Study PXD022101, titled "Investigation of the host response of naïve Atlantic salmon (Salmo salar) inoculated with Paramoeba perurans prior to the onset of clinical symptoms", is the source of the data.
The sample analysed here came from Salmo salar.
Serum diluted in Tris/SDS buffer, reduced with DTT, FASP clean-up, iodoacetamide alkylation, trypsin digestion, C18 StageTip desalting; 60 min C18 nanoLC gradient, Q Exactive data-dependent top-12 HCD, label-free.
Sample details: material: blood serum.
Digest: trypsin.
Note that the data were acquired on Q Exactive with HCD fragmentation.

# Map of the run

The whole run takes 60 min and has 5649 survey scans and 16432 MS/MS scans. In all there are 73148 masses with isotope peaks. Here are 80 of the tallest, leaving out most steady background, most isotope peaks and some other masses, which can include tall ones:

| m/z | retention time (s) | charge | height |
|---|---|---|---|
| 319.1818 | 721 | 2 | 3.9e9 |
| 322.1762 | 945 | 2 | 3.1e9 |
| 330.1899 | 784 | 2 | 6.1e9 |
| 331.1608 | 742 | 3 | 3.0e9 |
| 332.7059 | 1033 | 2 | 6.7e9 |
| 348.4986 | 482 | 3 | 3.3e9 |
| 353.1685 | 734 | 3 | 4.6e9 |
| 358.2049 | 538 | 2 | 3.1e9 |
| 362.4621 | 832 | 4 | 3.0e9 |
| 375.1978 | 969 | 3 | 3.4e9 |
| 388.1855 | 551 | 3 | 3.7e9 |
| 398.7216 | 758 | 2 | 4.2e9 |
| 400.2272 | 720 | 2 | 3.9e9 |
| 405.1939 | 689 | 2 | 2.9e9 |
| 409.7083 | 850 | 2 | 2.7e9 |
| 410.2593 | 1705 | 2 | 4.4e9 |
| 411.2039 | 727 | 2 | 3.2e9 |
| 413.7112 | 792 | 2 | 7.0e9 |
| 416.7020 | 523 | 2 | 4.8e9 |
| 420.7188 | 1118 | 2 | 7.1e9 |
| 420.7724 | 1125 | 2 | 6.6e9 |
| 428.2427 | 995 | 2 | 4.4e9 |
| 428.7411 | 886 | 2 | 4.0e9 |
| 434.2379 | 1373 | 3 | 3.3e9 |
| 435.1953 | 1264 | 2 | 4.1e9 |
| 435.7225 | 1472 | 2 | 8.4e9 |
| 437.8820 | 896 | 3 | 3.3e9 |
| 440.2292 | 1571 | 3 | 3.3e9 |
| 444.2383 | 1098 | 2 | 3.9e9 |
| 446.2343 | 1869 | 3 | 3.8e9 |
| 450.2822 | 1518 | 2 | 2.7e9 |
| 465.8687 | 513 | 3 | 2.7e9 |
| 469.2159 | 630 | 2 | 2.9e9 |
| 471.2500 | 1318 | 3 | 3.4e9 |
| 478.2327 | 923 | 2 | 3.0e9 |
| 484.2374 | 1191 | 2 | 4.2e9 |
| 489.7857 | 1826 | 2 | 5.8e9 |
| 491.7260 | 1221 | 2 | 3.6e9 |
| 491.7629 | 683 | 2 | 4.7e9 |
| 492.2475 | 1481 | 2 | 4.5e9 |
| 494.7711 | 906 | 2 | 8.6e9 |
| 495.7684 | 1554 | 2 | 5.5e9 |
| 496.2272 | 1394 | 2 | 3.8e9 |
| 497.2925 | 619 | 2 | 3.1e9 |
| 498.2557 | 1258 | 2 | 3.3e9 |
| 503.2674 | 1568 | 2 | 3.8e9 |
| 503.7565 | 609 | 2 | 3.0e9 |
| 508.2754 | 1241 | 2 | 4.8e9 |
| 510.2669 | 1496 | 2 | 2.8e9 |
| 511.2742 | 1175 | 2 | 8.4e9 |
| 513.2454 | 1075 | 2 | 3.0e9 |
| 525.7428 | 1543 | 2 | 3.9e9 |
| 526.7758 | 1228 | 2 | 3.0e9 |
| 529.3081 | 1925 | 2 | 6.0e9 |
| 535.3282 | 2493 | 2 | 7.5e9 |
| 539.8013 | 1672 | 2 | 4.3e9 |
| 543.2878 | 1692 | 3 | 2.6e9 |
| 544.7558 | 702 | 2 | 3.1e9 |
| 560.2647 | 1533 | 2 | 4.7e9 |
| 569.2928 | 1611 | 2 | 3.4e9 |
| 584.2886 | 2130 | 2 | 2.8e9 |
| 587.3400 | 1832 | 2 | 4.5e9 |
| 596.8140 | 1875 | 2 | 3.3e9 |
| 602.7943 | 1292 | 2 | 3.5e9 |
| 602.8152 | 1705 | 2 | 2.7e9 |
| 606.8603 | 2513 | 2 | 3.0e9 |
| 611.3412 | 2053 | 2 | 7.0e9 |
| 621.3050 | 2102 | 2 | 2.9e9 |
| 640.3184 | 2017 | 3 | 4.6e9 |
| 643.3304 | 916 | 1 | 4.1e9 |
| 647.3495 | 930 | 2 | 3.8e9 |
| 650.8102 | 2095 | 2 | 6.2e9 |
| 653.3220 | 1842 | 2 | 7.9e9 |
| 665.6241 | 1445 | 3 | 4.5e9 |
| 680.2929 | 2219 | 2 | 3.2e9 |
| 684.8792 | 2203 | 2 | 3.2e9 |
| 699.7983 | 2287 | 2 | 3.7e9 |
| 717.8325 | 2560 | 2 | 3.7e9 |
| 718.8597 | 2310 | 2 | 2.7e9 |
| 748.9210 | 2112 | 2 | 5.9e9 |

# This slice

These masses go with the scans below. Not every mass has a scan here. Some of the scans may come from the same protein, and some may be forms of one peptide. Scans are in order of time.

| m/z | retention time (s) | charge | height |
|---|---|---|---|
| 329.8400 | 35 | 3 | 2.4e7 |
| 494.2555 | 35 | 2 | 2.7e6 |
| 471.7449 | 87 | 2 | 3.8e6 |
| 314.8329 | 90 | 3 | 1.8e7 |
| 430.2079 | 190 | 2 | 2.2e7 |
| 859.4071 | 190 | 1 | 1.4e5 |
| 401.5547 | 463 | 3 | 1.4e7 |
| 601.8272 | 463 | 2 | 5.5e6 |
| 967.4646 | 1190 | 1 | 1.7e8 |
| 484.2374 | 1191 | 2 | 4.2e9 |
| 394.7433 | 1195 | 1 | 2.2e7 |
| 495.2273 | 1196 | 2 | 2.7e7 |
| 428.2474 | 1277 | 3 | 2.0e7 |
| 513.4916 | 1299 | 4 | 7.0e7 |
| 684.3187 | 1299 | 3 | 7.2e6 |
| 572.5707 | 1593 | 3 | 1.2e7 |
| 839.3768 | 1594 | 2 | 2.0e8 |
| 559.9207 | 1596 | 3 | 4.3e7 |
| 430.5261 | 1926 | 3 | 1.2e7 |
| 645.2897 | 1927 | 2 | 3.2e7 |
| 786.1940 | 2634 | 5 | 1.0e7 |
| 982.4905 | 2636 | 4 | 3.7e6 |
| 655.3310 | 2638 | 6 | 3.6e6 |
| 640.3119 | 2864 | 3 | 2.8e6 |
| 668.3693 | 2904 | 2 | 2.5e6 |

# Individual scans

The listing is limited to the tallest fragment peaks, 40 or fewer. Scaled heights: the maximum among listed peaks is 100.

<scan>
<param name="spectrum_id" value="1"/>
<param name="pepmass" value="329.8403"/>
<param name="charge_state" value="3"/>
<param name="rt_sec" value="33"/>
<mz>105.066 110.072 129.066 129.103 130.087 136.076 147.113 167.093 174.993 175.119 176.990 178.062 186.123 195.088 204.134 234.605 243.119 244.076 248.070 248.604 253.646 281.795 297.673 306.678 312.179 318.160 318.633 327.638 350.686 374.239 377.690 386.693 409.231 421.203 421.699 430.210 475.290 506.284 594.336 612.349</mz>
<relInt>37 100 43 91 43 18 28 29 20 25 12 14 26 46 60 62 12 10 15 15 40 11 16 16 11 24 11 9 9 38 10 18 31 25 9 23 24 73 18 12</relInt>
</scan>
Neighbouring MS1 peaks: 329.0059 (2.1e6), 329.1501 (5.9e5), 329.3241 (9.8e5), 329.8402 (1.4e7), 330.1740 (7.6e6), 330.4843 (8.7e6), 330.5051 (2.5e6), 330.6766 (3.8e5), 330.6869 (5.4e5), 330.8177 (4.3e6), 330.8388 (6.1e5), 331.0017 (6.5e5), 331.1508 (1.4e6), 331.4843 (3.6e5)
Sequence: KSC(cam)HTGLGK (0.99)
Annotated peaks:
  147.113 y1
  204.134 y2
  374.239 y4
  475.290 y5
  612.349 y6
  306.678 y6^2
  386.693 y7^2
  430.210 y8^2
  421.203 b8^2
  129.103 y1-18
  130.087 y1-17
  186.123 y2-18
  594.336 y6-18
  297.673 y6-18^2
  377.690 y7-18^2
  421.699 y8-17^2
  248.604 b4-17^2
  327.638 b6-17^2
  248.070 internal SC(cam)
  110.072 imm H

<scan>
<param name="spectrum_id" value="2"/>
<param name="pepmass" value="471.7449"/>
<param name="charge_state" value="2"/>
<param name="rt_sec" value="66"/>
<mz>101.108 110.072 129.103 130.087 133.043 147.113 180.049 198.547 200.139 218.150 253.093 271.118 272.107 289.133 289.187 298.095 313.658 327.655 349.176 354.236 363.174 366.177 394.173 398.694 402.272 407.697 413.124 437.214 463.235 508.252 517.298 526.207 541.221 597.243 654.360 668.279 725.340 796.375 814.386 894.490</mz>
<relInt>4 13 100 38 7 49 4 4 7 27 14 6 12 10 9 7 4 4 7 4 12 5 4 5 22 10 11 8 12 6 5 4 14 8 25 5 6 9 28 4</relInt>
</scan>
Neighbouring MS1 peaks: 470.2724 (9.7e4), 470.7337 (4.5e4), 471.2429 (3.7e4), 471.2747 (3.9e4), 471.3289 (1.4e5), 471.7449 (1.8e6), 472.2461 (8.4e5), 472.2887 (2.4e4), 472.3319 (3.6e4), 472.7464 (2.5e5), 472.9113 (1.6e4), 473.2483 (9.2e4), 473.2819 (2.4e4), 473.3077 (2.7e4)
Sequence: KC(cam)HDLAAK (0.99)
Annotated peaks:
  147.113 y1
  218.150 y2
  289.187 y3
  402.272 y4
  517.298 y5
  654.360 y6
  814.386 y7
  407.697 y7^2
  289.133 b2
  541.221 b4
  327.655 b5^2
  725.340 b6
  363.174 b6^2
  796.375 b7
  398.694 b7^2
  129.103 y1-18
  130.087 y1-17
  200.139 y2-18
  271.118 b2-18
  272.107 b2-17
  101.108 a1
  463.235 prec-17^2
  253.093 internal HD
  298.095 internal C(cam)H
  366.177 internal HDL
  413.124 internal C(cam)HD
  437.214 internal HDLA
  526.207 internal C(cam)HDL
  110.072 imm H
  133.043 imm C(cam)

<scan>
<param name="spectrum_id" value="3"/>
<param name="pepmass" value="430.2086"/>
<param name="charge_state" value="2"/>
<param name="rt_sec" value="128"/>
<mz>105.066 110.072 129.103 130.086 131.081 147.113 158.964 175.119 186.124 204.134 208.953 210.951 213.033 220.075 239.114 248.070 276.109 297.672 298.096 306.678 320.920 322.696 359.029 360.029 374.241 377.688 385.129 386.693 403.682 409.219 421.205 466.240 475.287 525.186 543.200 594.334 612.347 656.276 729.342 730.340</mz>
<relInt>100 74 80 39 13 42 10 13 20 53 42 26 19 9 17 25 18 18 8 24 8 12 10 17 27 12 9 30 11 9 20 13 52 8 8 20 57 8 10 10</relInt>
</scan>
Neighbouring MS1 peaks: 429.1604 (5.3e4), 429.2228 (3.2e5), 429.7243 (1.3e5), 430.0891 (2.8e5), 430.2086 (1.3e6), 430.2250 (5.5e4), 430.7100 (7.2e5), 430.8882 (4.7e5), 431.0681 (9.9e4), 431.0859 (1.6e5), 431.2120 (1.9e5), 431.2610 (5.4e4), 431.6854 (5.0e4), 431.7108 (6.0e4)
Against scan 1, this peptide measures about 128.10 Da lighter. Shared peaks include scan 1's y1, y2, y4, y5, y6, y6^2 and y7^2.
Sequence: SC(cam)HTGLGK (0.99)
Annotated peaks:
  147.113 y1
  204.134 y2
  374.241 y4
  475.287 y5
  612.347 y6
  306.678 y6^2
  386.693 y7^2
  248.070 b2
  385.129 b3
  543.200 b5
  656.276 b6
  129.103 y1-18
  130.086 y1-17
  186.124 y2-18
  594.334 y6-18
  297.672 y6-18^2
  377.688 y7-18^2
  525.186 b5-18
  220.075 a2
  421.205 prec-18^2
  239.114 internal HT
  298.096 internal C(cam)H
  409.219 internal HTGL
  110.072 imm H

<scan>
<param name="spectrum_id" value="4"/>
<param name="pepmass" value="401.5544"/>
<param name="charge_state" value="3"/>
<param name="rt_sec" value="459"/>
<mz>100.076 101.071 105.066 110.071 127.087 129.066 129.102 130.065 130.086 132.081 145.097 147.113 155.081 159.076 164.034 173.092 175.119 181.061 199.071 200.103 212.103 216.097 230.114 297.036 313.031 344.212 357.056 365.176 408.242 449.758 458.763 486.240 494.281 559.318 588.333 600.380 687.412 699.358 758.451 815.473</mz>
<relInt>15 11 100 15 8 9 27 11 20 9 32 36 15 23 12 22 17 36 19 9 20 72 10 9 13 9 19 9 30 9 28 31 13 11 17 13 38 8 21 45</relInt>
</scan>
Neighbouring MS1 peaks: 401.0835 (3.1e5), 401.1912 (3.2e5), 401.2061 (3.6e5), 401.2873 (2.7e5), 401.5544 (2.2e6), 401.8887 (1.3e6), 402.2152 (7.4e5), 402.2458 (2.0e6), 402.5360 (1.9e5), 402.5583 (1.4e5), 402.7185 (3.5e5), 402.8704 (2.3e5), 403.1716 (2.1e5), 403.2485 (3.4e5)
Sequence: SQATGASSRPIK (0.99)
Annotated peaks:
  147.113 y1
  600.380 y5
  687.412 y6
  344.212 y6^2
  758.451 y7
  815.473 y8
  408.242 y8^2
  458.763 y9^2
  494.281 y10^2
  216.097 b2
  129.102 y1-18
  130.086 y1-17
  449.758 y9-18^2
  199.071 b2-17
  129.066 internal GA
  145.097 internal AT-28
  155.081 internal AT-18
  159.076 internal TG
  173.092 internal AT
  200.103 internal QA
  212.103 internal ATG-18
  230.114 internal ATG
  101.071 imm Q

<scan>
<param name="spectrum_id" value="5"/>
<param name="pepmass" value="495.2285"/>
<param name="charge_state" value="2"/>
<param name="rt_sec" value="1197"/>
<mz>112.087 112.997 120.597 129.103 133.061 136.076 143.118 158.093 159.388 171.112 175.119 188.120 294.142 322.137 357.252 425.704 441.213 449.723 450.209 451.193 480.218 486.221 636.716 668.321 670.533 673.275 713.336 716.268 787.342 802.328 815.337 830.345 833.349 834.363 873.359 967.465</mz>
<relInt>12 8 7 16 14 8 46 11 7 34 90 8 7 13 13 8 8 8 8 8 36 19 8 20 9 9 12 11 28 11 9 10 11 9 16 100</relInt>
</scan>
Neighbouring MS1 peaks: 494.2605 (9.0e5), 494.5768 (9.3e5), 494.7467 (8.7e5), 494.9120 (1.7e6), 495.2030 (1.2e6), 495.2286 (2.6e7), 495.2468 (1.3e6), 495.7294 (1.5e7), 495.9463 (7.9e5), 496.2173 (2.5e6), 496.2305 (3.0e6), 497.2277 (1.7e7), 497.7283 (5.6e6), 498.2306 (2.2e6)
Sequence: VAEFSC(cam)VR and a sodium ion in place of a proton (+21.982 Da), position not fixed by the fragments (0.90)
Annotated peaks:
  175.119 y1
  668.321 y5
  171.112 b2
  322.137 b3
  716.268 b6
  815.337 b7
  158.093 y1-17
  873.359 y7-17
  451.193 b4-18
  143.118 a2
  294.142 a3
  787.342 a7
  486.221 prec-18^2
  112.087 imm R-17

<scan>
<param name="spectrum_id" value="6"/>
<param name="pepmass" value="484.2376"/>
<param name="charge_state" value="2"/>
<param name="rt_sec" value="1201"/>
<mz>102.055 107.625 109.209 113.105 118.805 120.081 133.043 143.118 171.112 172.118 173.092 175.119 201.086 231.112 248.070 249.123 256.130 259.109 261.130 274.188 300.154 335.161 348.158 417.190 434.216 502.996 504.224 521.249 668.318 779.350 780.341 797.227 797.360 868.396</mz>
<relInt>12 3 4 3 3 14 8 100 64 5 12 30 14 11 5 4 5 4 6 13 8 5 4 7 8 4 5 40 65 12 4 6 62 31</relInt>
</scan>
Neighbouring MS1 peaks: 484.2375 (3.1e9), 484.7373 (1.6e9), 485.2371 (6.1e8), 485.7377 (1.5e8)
Compared with scan 5, this peptide measures about 21.98 Da lighter. Recurring here: that scan's b2, y1 and y5. Shifted by that mass: that scan's b3 to 300.154.
Sequence: VAEFSC(cam)VR (0.99)
Annotated peaks:
  175.119 y1
  274.188 y2
  434.216 y3
  521.249 y4
  261.130 y4^2
  668.318 y5
  797.360 y6
  868.396 y7
  171.112 b2
  300.154 b3
  417.190 y3-17
  504.224 y4-17
  779.350 y6-18
  780.341 y6-17
  143.118 a2
  173.092 internal AE-28
  201.086 internal AE
  248.070 internal SC(cam)
  348.158 internal AEF
  102.055 imm E
  120.081 imm F
  133.043 imm C(cam)

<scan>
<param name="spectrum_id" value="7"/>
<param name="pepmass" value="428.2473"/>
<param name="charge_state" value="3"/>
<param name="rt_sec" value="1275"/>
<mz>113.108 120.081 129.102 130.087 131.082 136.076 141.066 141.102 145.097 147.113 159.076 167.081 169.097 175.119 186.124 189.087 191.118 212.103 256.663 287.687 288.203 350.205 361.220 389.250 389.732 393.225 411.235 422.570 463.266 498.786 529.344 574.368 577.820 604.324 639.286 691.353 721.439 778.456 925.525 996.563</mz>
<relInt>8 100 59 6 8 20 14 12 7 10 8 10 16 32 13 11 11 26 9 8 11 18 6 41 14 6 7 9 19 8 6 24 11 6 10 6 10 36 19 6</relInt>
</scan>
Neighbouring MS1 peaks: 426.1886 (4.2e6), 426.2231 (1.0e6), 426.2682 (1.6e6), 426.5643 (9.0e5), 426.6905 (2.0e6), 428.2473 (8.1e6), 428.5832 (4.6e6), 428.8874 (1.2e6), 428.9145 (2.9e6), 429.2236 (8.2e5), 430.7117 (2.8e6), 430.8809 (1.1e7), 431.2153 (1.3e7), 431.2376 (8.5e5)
Sequence: KGTAFGFK(cam)TLR (0.90)
Annotated peaks:
  175.119 y1
  288.203 y2
  389.250 y3
  574.368 y4
  287.687 y4^2
  721.439 y5
  361.220 y5^2
  778.456 y6
  389.732 y6^2
  925.525 y7
  463.266 y7^2
  996.563 y8
  498.786 y8^2
  577.820 y10^2
  186.124 b2
  169.097 b2-17
  691.353 b7-18
  422.570 prec-17^3
  131.082 internal GT-28
  141.066 internal GT-18
  159.076 internal GT
  120.081 imm F

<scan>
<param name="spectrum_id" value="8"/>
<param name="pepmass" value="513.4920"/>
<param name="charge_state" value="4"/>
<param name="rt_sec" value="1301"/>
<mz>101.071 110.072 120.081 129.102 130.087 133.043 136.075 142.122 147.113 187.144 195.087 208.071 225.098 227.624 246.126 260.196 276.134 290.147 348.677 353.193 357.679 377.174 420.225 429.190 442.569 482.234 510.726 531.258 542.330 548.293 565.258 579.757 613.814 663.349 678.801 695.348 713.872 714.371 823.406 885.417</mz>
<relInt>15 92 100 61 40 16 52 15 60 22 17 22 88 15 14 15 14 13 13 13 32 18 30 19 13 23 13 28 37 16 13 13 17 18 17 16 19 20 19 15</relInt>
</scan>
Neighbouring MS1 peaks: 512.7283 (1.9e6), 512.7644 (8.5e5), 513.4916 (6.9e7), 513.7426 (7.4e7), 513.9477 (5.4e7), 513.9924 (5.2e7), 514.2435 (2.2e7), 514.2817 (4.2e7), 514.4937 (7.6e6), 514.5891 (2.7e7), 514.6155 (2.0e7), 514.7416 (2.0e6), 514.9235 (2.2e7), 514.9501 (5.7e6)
Sequence: SHKEPYYDHAGAFQC(cam)LK (0.99)
Annotated peaks:
  147.113 y1
  260.196 y2
  420.225 y3
  548.293 y4
  695.348 y5
  823.406 y7
  225.098 b2
  353.193 b3
  482.234 b4
  290.147 b5^2
  510.726 b8^2
  429.190 b11^3
  678.801 b12^2
  129.102 y1-18
  130.087 y1-17
  531.258 y4-17
  565.258 y10-17^2
  276.134 internal FQ
  101.071 imm Q
  110.072 imm H
  120.081 imm F
  133.043 imm C(cam)
  136.075 imm Y

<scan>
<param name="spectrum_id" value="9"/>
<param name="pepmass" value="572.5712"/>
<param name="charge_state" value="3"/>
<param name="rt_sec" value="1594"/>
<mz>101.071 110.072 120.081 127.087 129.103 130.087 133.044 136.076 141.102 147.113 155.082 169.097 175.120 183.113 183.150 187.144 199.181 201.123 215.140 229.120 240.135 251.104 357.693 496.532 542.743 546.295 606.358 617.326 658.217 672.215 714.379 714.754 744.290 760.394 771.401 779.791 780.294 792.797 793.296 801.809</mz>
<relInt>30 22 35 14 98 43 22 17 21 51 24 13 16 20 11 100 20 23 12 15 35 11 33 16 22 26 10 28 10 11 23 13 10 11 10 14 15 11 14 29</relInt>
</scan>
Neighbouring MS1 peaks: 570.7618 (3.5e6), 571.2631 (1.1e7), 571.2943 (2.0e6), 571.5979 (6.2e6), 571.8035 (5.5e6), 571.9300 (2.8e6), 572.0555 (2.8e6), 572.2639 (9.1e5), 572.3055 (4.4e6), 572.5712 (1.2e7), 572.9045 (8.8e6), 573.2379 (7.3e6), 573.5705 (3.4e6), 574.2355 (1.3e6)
Sequence: IDC(cam)QDAPTVEEC(cam)IK with a potassium ion in place of a proton (+37.956 Da) (unlocalised) (0.30)
Annotated peaks:
  147.113 y1
  744.290 y12^2
  496.532 y12^3
  801.809 y13^2
  229.120 b2
  129.103 y1-18
  130.087 y1-17
  792.797 y13-18^2
  793.296 y13-17^2
  201.123 a2
  101.071 imm Q
  133.044 imm C(cam)

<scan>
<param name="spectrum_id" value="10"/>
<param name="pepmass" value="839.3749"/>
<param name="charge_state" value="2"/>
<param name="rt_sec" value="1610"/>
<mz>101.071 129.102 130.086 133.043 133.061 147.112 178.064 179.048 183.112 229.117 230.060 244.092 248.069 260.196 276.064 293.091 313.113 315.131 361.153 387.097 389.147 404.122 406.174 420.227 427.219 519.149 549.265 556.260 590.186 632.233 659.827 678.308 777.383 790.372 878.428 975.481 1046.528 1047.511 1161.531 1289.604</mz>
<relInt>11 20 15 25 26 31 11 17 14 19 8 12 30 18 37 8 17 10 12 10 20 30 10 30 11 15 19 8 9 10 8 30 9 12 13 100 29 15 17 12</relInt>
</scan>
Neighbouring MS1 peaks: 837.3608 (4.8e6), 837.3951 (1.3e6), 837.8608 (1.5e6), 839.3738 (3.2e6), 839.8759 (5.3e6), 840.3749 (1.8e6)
Sequence: IDC(cam)QDAPTVEEC(cam)IK (0.99)
Annotated peaks:
  147.112 y1
  260.196 y2
  420.227 y3
  549.265 y4
  678.308 y5
  777.383 y6
  878.428 y7
  975.481 y8
  1046.528 y9
  1161.531 y10
  1289.604 y11
  229.117 b2
  389.147 b3
  632.233 b5
  129.102 y1-18
  130.086 y1-17
  361.153 a3
  244.092 internal QD
  248.069 internal DC(cam)-28
  276.064 internal DC(cam)
  315.131 internal QDA
  404.122 internal DC(cam)Q
  427.219 internal PTVE
  519.149 internal DC(cam)QD
  556.260 internal PTVEE
  101.071 imm Q
  133.043 imm C(cam)

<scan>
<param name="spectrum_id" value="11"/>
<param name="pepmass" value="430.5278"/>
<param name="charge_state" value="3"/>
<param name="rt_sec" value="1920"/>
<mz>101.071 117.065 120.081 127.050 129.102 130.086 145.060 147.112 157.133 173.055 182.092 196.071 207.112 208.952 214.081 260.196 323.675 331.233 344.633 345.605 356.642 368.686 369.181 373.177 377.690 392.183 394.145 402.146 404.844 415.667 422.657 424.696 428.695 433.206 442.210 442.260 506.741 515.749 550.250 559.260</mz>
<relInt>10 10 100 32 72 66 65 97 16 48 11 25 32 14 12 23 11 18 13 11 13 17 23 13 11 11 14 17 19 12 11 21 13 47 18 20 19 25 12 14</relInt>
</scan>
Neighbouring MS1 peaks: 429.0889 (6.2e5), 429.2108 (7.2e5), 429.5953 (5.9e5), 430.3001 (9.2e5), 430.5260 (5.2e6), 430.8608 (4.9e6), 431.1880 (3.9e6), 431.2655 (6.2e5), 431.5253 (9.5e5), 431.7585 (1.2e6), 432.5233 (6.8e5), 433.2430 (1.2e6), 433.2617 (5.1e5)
Sequence: DGSFEC(cam)IQAIK, carrying a sodium ion in place of a proton (+21.982 Da) at an undetermined site (0.90)
Annotated peaks:
  147.112 y1
  260.196 y2
  331.233 y3
  515.749 y8^2
  173.055 b2
  129.102 y1-18
  130.086 y1-17
  442.260 y4-17
  506.741 y8-18^2
  145.060 a2
  101.071 imm Q
  120.081 imm F

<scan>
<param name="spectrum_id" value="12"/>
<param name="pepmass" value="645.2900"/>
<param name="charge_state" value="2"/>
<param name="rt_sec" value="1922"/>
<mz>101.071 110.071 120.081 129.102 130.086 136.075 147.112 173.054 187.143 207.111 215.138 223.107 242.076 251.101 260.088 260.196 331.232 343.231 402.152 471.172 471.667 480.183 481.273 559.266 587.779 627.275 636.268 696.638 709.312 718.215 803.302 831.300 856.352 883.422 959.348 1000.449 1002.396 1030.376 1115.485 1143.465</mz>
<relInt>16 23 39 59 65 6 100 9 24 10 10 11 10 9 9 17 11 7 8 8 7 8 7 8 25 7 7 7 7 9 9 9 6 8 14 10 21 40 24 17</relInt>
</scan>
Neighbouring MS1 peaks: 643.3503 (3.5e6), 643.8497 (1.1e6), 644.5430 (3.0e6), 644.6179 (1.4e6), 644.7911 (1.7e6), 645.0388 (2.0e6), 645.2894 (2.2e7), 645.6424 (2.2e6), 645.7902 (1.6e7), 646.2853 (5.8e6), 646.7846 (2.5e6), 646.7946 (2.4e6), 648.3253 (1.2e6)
Same neutral mass as scan 11, in a different charge state and at about the same time. Shared peaks include scan 11's b2, y1, y2 and y3.
Sequence: DGSFEC(cam)IQAIK with a sodium ion in place of a proton (+21.982 Da) (unlocalised) (0.90)
Annotated peaks:
  147.112 y1
  260.196 y2
  331.232 y3
  883.422 y7
  559.266 y9^2
  587.779 y10^2
  173.054 b2
  260.088 b3
  718.215 b6
  831.300 b7
  959.348 b8
  1030.376 b9
  1143.465 b10
  129.102 y1-18
  130.086 y1-17
  242.076 b3-18
  803.302 a7
  1002.396 a9
  101.071 imm Q
  120.081 imm F

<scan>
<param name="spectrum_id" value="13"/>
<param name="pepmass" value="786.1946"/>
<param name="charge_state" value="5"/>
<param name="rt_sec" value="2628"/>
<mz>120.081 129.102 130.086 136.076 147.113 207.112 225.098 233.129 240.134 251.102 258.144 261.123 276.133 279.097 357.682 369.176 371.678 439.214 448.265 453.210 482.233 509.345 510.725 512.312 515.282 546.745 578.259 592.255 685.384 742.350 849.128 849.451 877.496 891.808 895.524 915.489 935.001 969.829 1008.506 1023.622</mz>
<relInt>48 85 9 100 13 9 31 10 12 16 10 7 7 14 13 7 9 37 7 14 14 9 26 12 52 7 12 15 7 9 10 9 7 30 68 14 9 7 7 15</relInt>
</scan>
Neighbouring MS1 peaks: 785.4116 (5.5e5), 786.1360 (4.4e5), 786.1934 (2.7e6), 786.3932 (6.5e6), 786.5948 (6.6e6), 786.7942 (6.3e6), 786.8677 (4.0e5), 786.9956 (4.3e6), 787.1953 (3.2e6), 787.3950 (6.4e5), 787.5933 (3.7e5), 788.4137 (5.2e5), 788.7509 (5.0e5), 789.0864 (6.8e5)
Sequence: SHKEPYYDYAGAFQC(cam)LKDGAGDVAFIKPLAVPAAEK (0.90)
Annotated peaks:
  147.113 y1
  515.282 y5
  258.144 y5^2
  685.384 y7
  895.524 y9
  448.265 y9^2
  1023.622 y10
  512.312 y10^2
  877.496 y18^2
  935.001 y19^2
  849.128 y24^3
  891.808 y26^3
  915.489 y27^3
  969.829 y28^3
  225.098 b2
  482.233 b4
  742.350 b6
  371.678 b6^2
  453.210 b7^2
  510.725 b8^2
  592.255 b9^2
  129.102 y1-18
  130.086 y1-17
  233.129 internal PY-28
  240.134 internal PAA
  251.102 internal YD-28
  261.123 internal PY
  276.133 internal FQ
  279.097 internal YD
  369.176 internal PAAE
  120.081 imm F
  136.076 imm Y

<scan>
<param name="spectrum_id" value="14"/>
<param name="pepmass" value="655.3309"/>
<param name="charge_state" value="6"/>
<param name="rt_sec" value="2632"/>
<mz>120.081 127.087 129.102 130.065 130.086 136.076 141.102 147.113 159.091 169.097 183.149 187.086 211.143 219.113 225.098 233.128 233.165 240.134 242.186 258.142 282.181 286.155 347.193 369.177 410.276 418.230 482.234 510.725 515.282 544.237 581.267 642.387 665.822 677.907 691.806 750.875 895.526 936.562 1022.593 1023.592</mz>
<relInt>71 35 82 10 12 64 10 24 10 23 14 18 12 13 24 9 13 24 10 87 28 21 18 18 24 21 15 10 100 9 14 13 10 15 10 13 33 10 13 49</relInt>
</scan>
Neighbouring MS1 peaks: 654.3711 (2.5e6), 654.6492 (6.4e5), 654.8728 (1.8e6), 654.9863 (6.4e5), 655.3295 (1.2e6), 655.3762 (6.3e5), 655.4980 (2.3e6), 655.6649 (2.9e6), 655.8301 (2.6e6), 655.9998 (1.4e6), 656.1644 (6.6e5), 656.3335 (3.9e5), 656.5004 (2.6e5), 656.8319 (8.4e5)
Same neutral mass as scan 13, in a different charge state and at about the same time. The peaks in common include scan 13's b2, b4, b8^2, y1, y5, y5^2 and y9.
Sequence: SHKEPYYDYAGAFQC(cam)LKDGAGDVAFIKPLAVPAAEK (0.90)
Annotated peaks:
  147.113 y1
  347.193 y3
  418.230 y4
  515.282 y5
  258.142 y5^2
  895.526 y9
  642.387 y12^2
  677.907 y13^2
  225.098 b2
  482.234 b4
  510.725 b8^2
  691.806 b12^2
  129.102 y1-18
  130.086 y1-17
  141.102 internal PA-28
  169.097 internal PA
  183.149 internal PL-28
  211.143 internal PL
  219.113 internal AF
  240.134 internal PAA
  242.186 internal LK
  282.181 internal PLA
  369.177 internal PAAE
  410.276 internal KPLA
  120.081 imm F
  136.076 imm Y

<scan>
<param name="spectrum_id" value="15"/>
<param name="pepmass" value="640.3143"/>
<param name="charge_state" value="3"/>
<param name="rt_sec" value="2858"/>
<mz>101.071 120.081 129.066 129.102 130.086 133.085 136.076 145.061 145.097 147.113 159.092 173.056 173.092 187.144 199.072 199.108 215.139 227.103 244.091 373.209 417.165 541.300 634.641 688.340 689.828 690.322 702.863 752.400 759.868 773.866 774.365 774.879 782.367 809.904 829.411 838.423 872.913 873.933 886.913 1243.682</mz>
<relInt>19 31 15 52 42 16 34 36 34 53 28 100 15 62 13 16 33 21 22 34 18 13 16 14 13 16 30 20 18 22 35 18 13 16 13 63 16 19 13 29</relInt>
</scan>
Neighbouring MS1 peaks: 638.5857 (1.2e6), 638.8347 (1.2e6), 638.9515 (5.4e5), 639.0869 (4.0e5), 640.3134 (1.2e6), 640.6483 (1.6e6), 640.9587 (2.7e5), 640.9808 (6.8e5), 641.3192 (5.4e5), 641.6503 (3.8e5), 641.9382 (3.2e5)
Sequence: unidentified

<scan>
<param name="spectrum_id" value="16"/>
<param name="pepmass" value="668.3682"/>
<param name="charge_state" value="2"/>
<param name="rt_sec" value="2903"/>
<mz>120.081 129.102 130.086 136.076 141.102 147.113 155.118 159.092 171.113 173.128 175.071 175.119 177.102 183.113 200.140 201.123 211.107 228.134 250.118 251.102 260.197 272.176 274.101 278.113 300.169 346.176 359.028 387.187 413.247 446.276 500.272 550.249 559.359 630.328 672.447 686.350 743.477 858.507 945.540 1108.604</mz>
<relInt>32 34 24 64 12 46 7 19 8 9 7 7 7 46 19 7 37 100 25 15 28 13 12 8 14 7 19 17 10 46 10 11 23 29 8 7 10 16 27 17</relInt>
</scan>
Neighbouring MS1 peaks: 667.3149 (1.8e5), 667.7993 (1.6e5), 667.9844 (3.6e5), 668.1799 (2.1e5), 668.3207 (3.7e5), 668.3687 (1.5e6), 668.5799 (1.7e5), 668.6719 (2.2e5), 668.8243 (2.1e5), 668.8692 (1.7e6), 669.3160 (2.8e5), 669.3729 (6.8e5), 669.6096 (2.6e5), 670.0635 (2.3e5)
Sequence: INYSDAIIWLK (0.99)
Annotated peaks:
  147.113 y1
  260.197 y2
  446.276 y3
  559.359 y4
  672.447 y5
  743.477 y6
  858.507 y7
  945.540 y8
  1108.604 y9
  228.134 b2
  129.102 y1-18
  130.086 y1-17
  211.107 b2-17
  200.140 a2
  250.118 internal NY-28
  251.102 internal YS
  272.176 internal IW-28
  274.101 internal SDA
  278.113 internal NY
  300.169 internal IW
  387.187 internal SDAI
  136.076 imm Y
  159.092 imm W

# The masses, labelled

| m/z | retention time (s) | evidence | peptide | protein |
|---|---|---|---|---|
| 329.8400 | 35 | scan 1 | KSC(cam)HTGLGK | tf1 (or a close relative) |
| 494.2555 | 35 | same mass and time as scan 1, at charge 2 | KSC(cam)HTGLGK | tf1 (or a close relative) |
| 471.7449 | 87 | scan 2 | KC(cam)HDLAAK | tf1 (or a close relative) |
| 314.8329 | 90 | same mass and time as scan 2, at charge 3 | KC(cam)HDLAAK | tf1 (or a close relative) |
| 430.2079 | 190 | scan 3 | SC(cam)HTGLGK | tf1 (or a close relative) |
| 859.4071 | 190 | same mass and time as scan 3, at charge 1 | SC(cam)HTGLGK | tf1 (or a close relative) |
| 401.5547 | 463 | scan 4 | SQATGASSRPIK | a variant or close relative of tf1 |
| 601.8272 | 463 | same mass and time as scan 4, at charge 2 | SQATGASSRPIK | a variant or close relative of tf1 |
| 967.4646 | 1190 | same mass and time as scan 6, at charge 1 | VAEFSC(cam)VR | tf1 (or a close relative) |
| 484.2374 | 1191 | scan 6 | VAEFSC(cam)VR | tf1 (or a close relative) |
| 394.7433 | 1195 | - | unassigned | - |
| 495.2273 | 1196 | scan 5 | VAEFSC(cam)VR with a sodium ion in place of a proton (+21.982 Da); the site is not settled | tf1 (or a close relative) |
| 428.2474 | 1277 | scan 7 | KGTAFGFK(cam)TLR | tf1 (or a close relative) |
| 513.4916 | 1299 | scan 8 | SHKEPYYDHAGAFQC(cam)LK | a variant or close relative of tf1 |
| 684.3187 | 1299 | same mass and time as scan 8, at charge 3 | SHKEPYYDHAGAFQC(cam)LK | a variant or close relative of tf1 |
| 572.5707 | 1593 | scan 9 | IDC(cam)QDAPTVEEC(cam)IK, carrying a potassium ion in place of a proton (+37.956 Da) at an undetermined site (only a guess) | a variant or close relative of tf1, if the peptide is right |
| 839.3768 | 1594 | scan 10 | IDC(cam)QDAPTVEEC(cam)IK | a variant or close relative of tf1 |
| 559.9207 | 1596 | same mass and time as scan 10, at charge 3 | IDC(cam)QDAPTVEEC(cam)IK | a variant or close relative of tf1 |
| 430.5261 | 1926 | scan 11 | DGSFEC(cam)IQAIK and a sodium ion in place of a proton (+21.982 Da), position not fixed by the fragments | tf1 (or a close relative) |
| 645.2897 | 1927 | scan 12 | DGSFEC(cam)IQAIK with a sodium ion in place of a proton (+21.982 Da); the site is not settled | tf1 (or a close relative) |
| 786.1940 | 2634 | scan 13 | SHKEPYYDYAGAFQC(cam)LKDGAGDVAFIKPLAVPAAEK | tf1 (or a close relative) |
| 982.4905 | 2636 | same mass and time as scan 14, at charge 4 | SHKEPYYDYAGAFQC(cam)LKDGAGDVAFIKPLAVPAAEK | tf1 (or a close relative) |
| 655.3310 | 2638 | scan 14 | SHKEPYYDYAGAFQC(cam)LKDGAGDVAFIKPLAVPAAEK | tf1 (or a close relative) |
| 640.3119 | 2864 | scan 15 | unassigned | - |
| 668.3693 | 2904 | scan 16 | INYSDAIIWLK | SYNC |

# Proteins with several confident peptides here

- Scans 1, 2, 3, 4, 5, 6, 7, 8, 10, 11, 12, 13 and 14: 10 peptides of Serotransferrin-1 (tf1, P80426) or of its close relatives. Scan 9 may belong here too.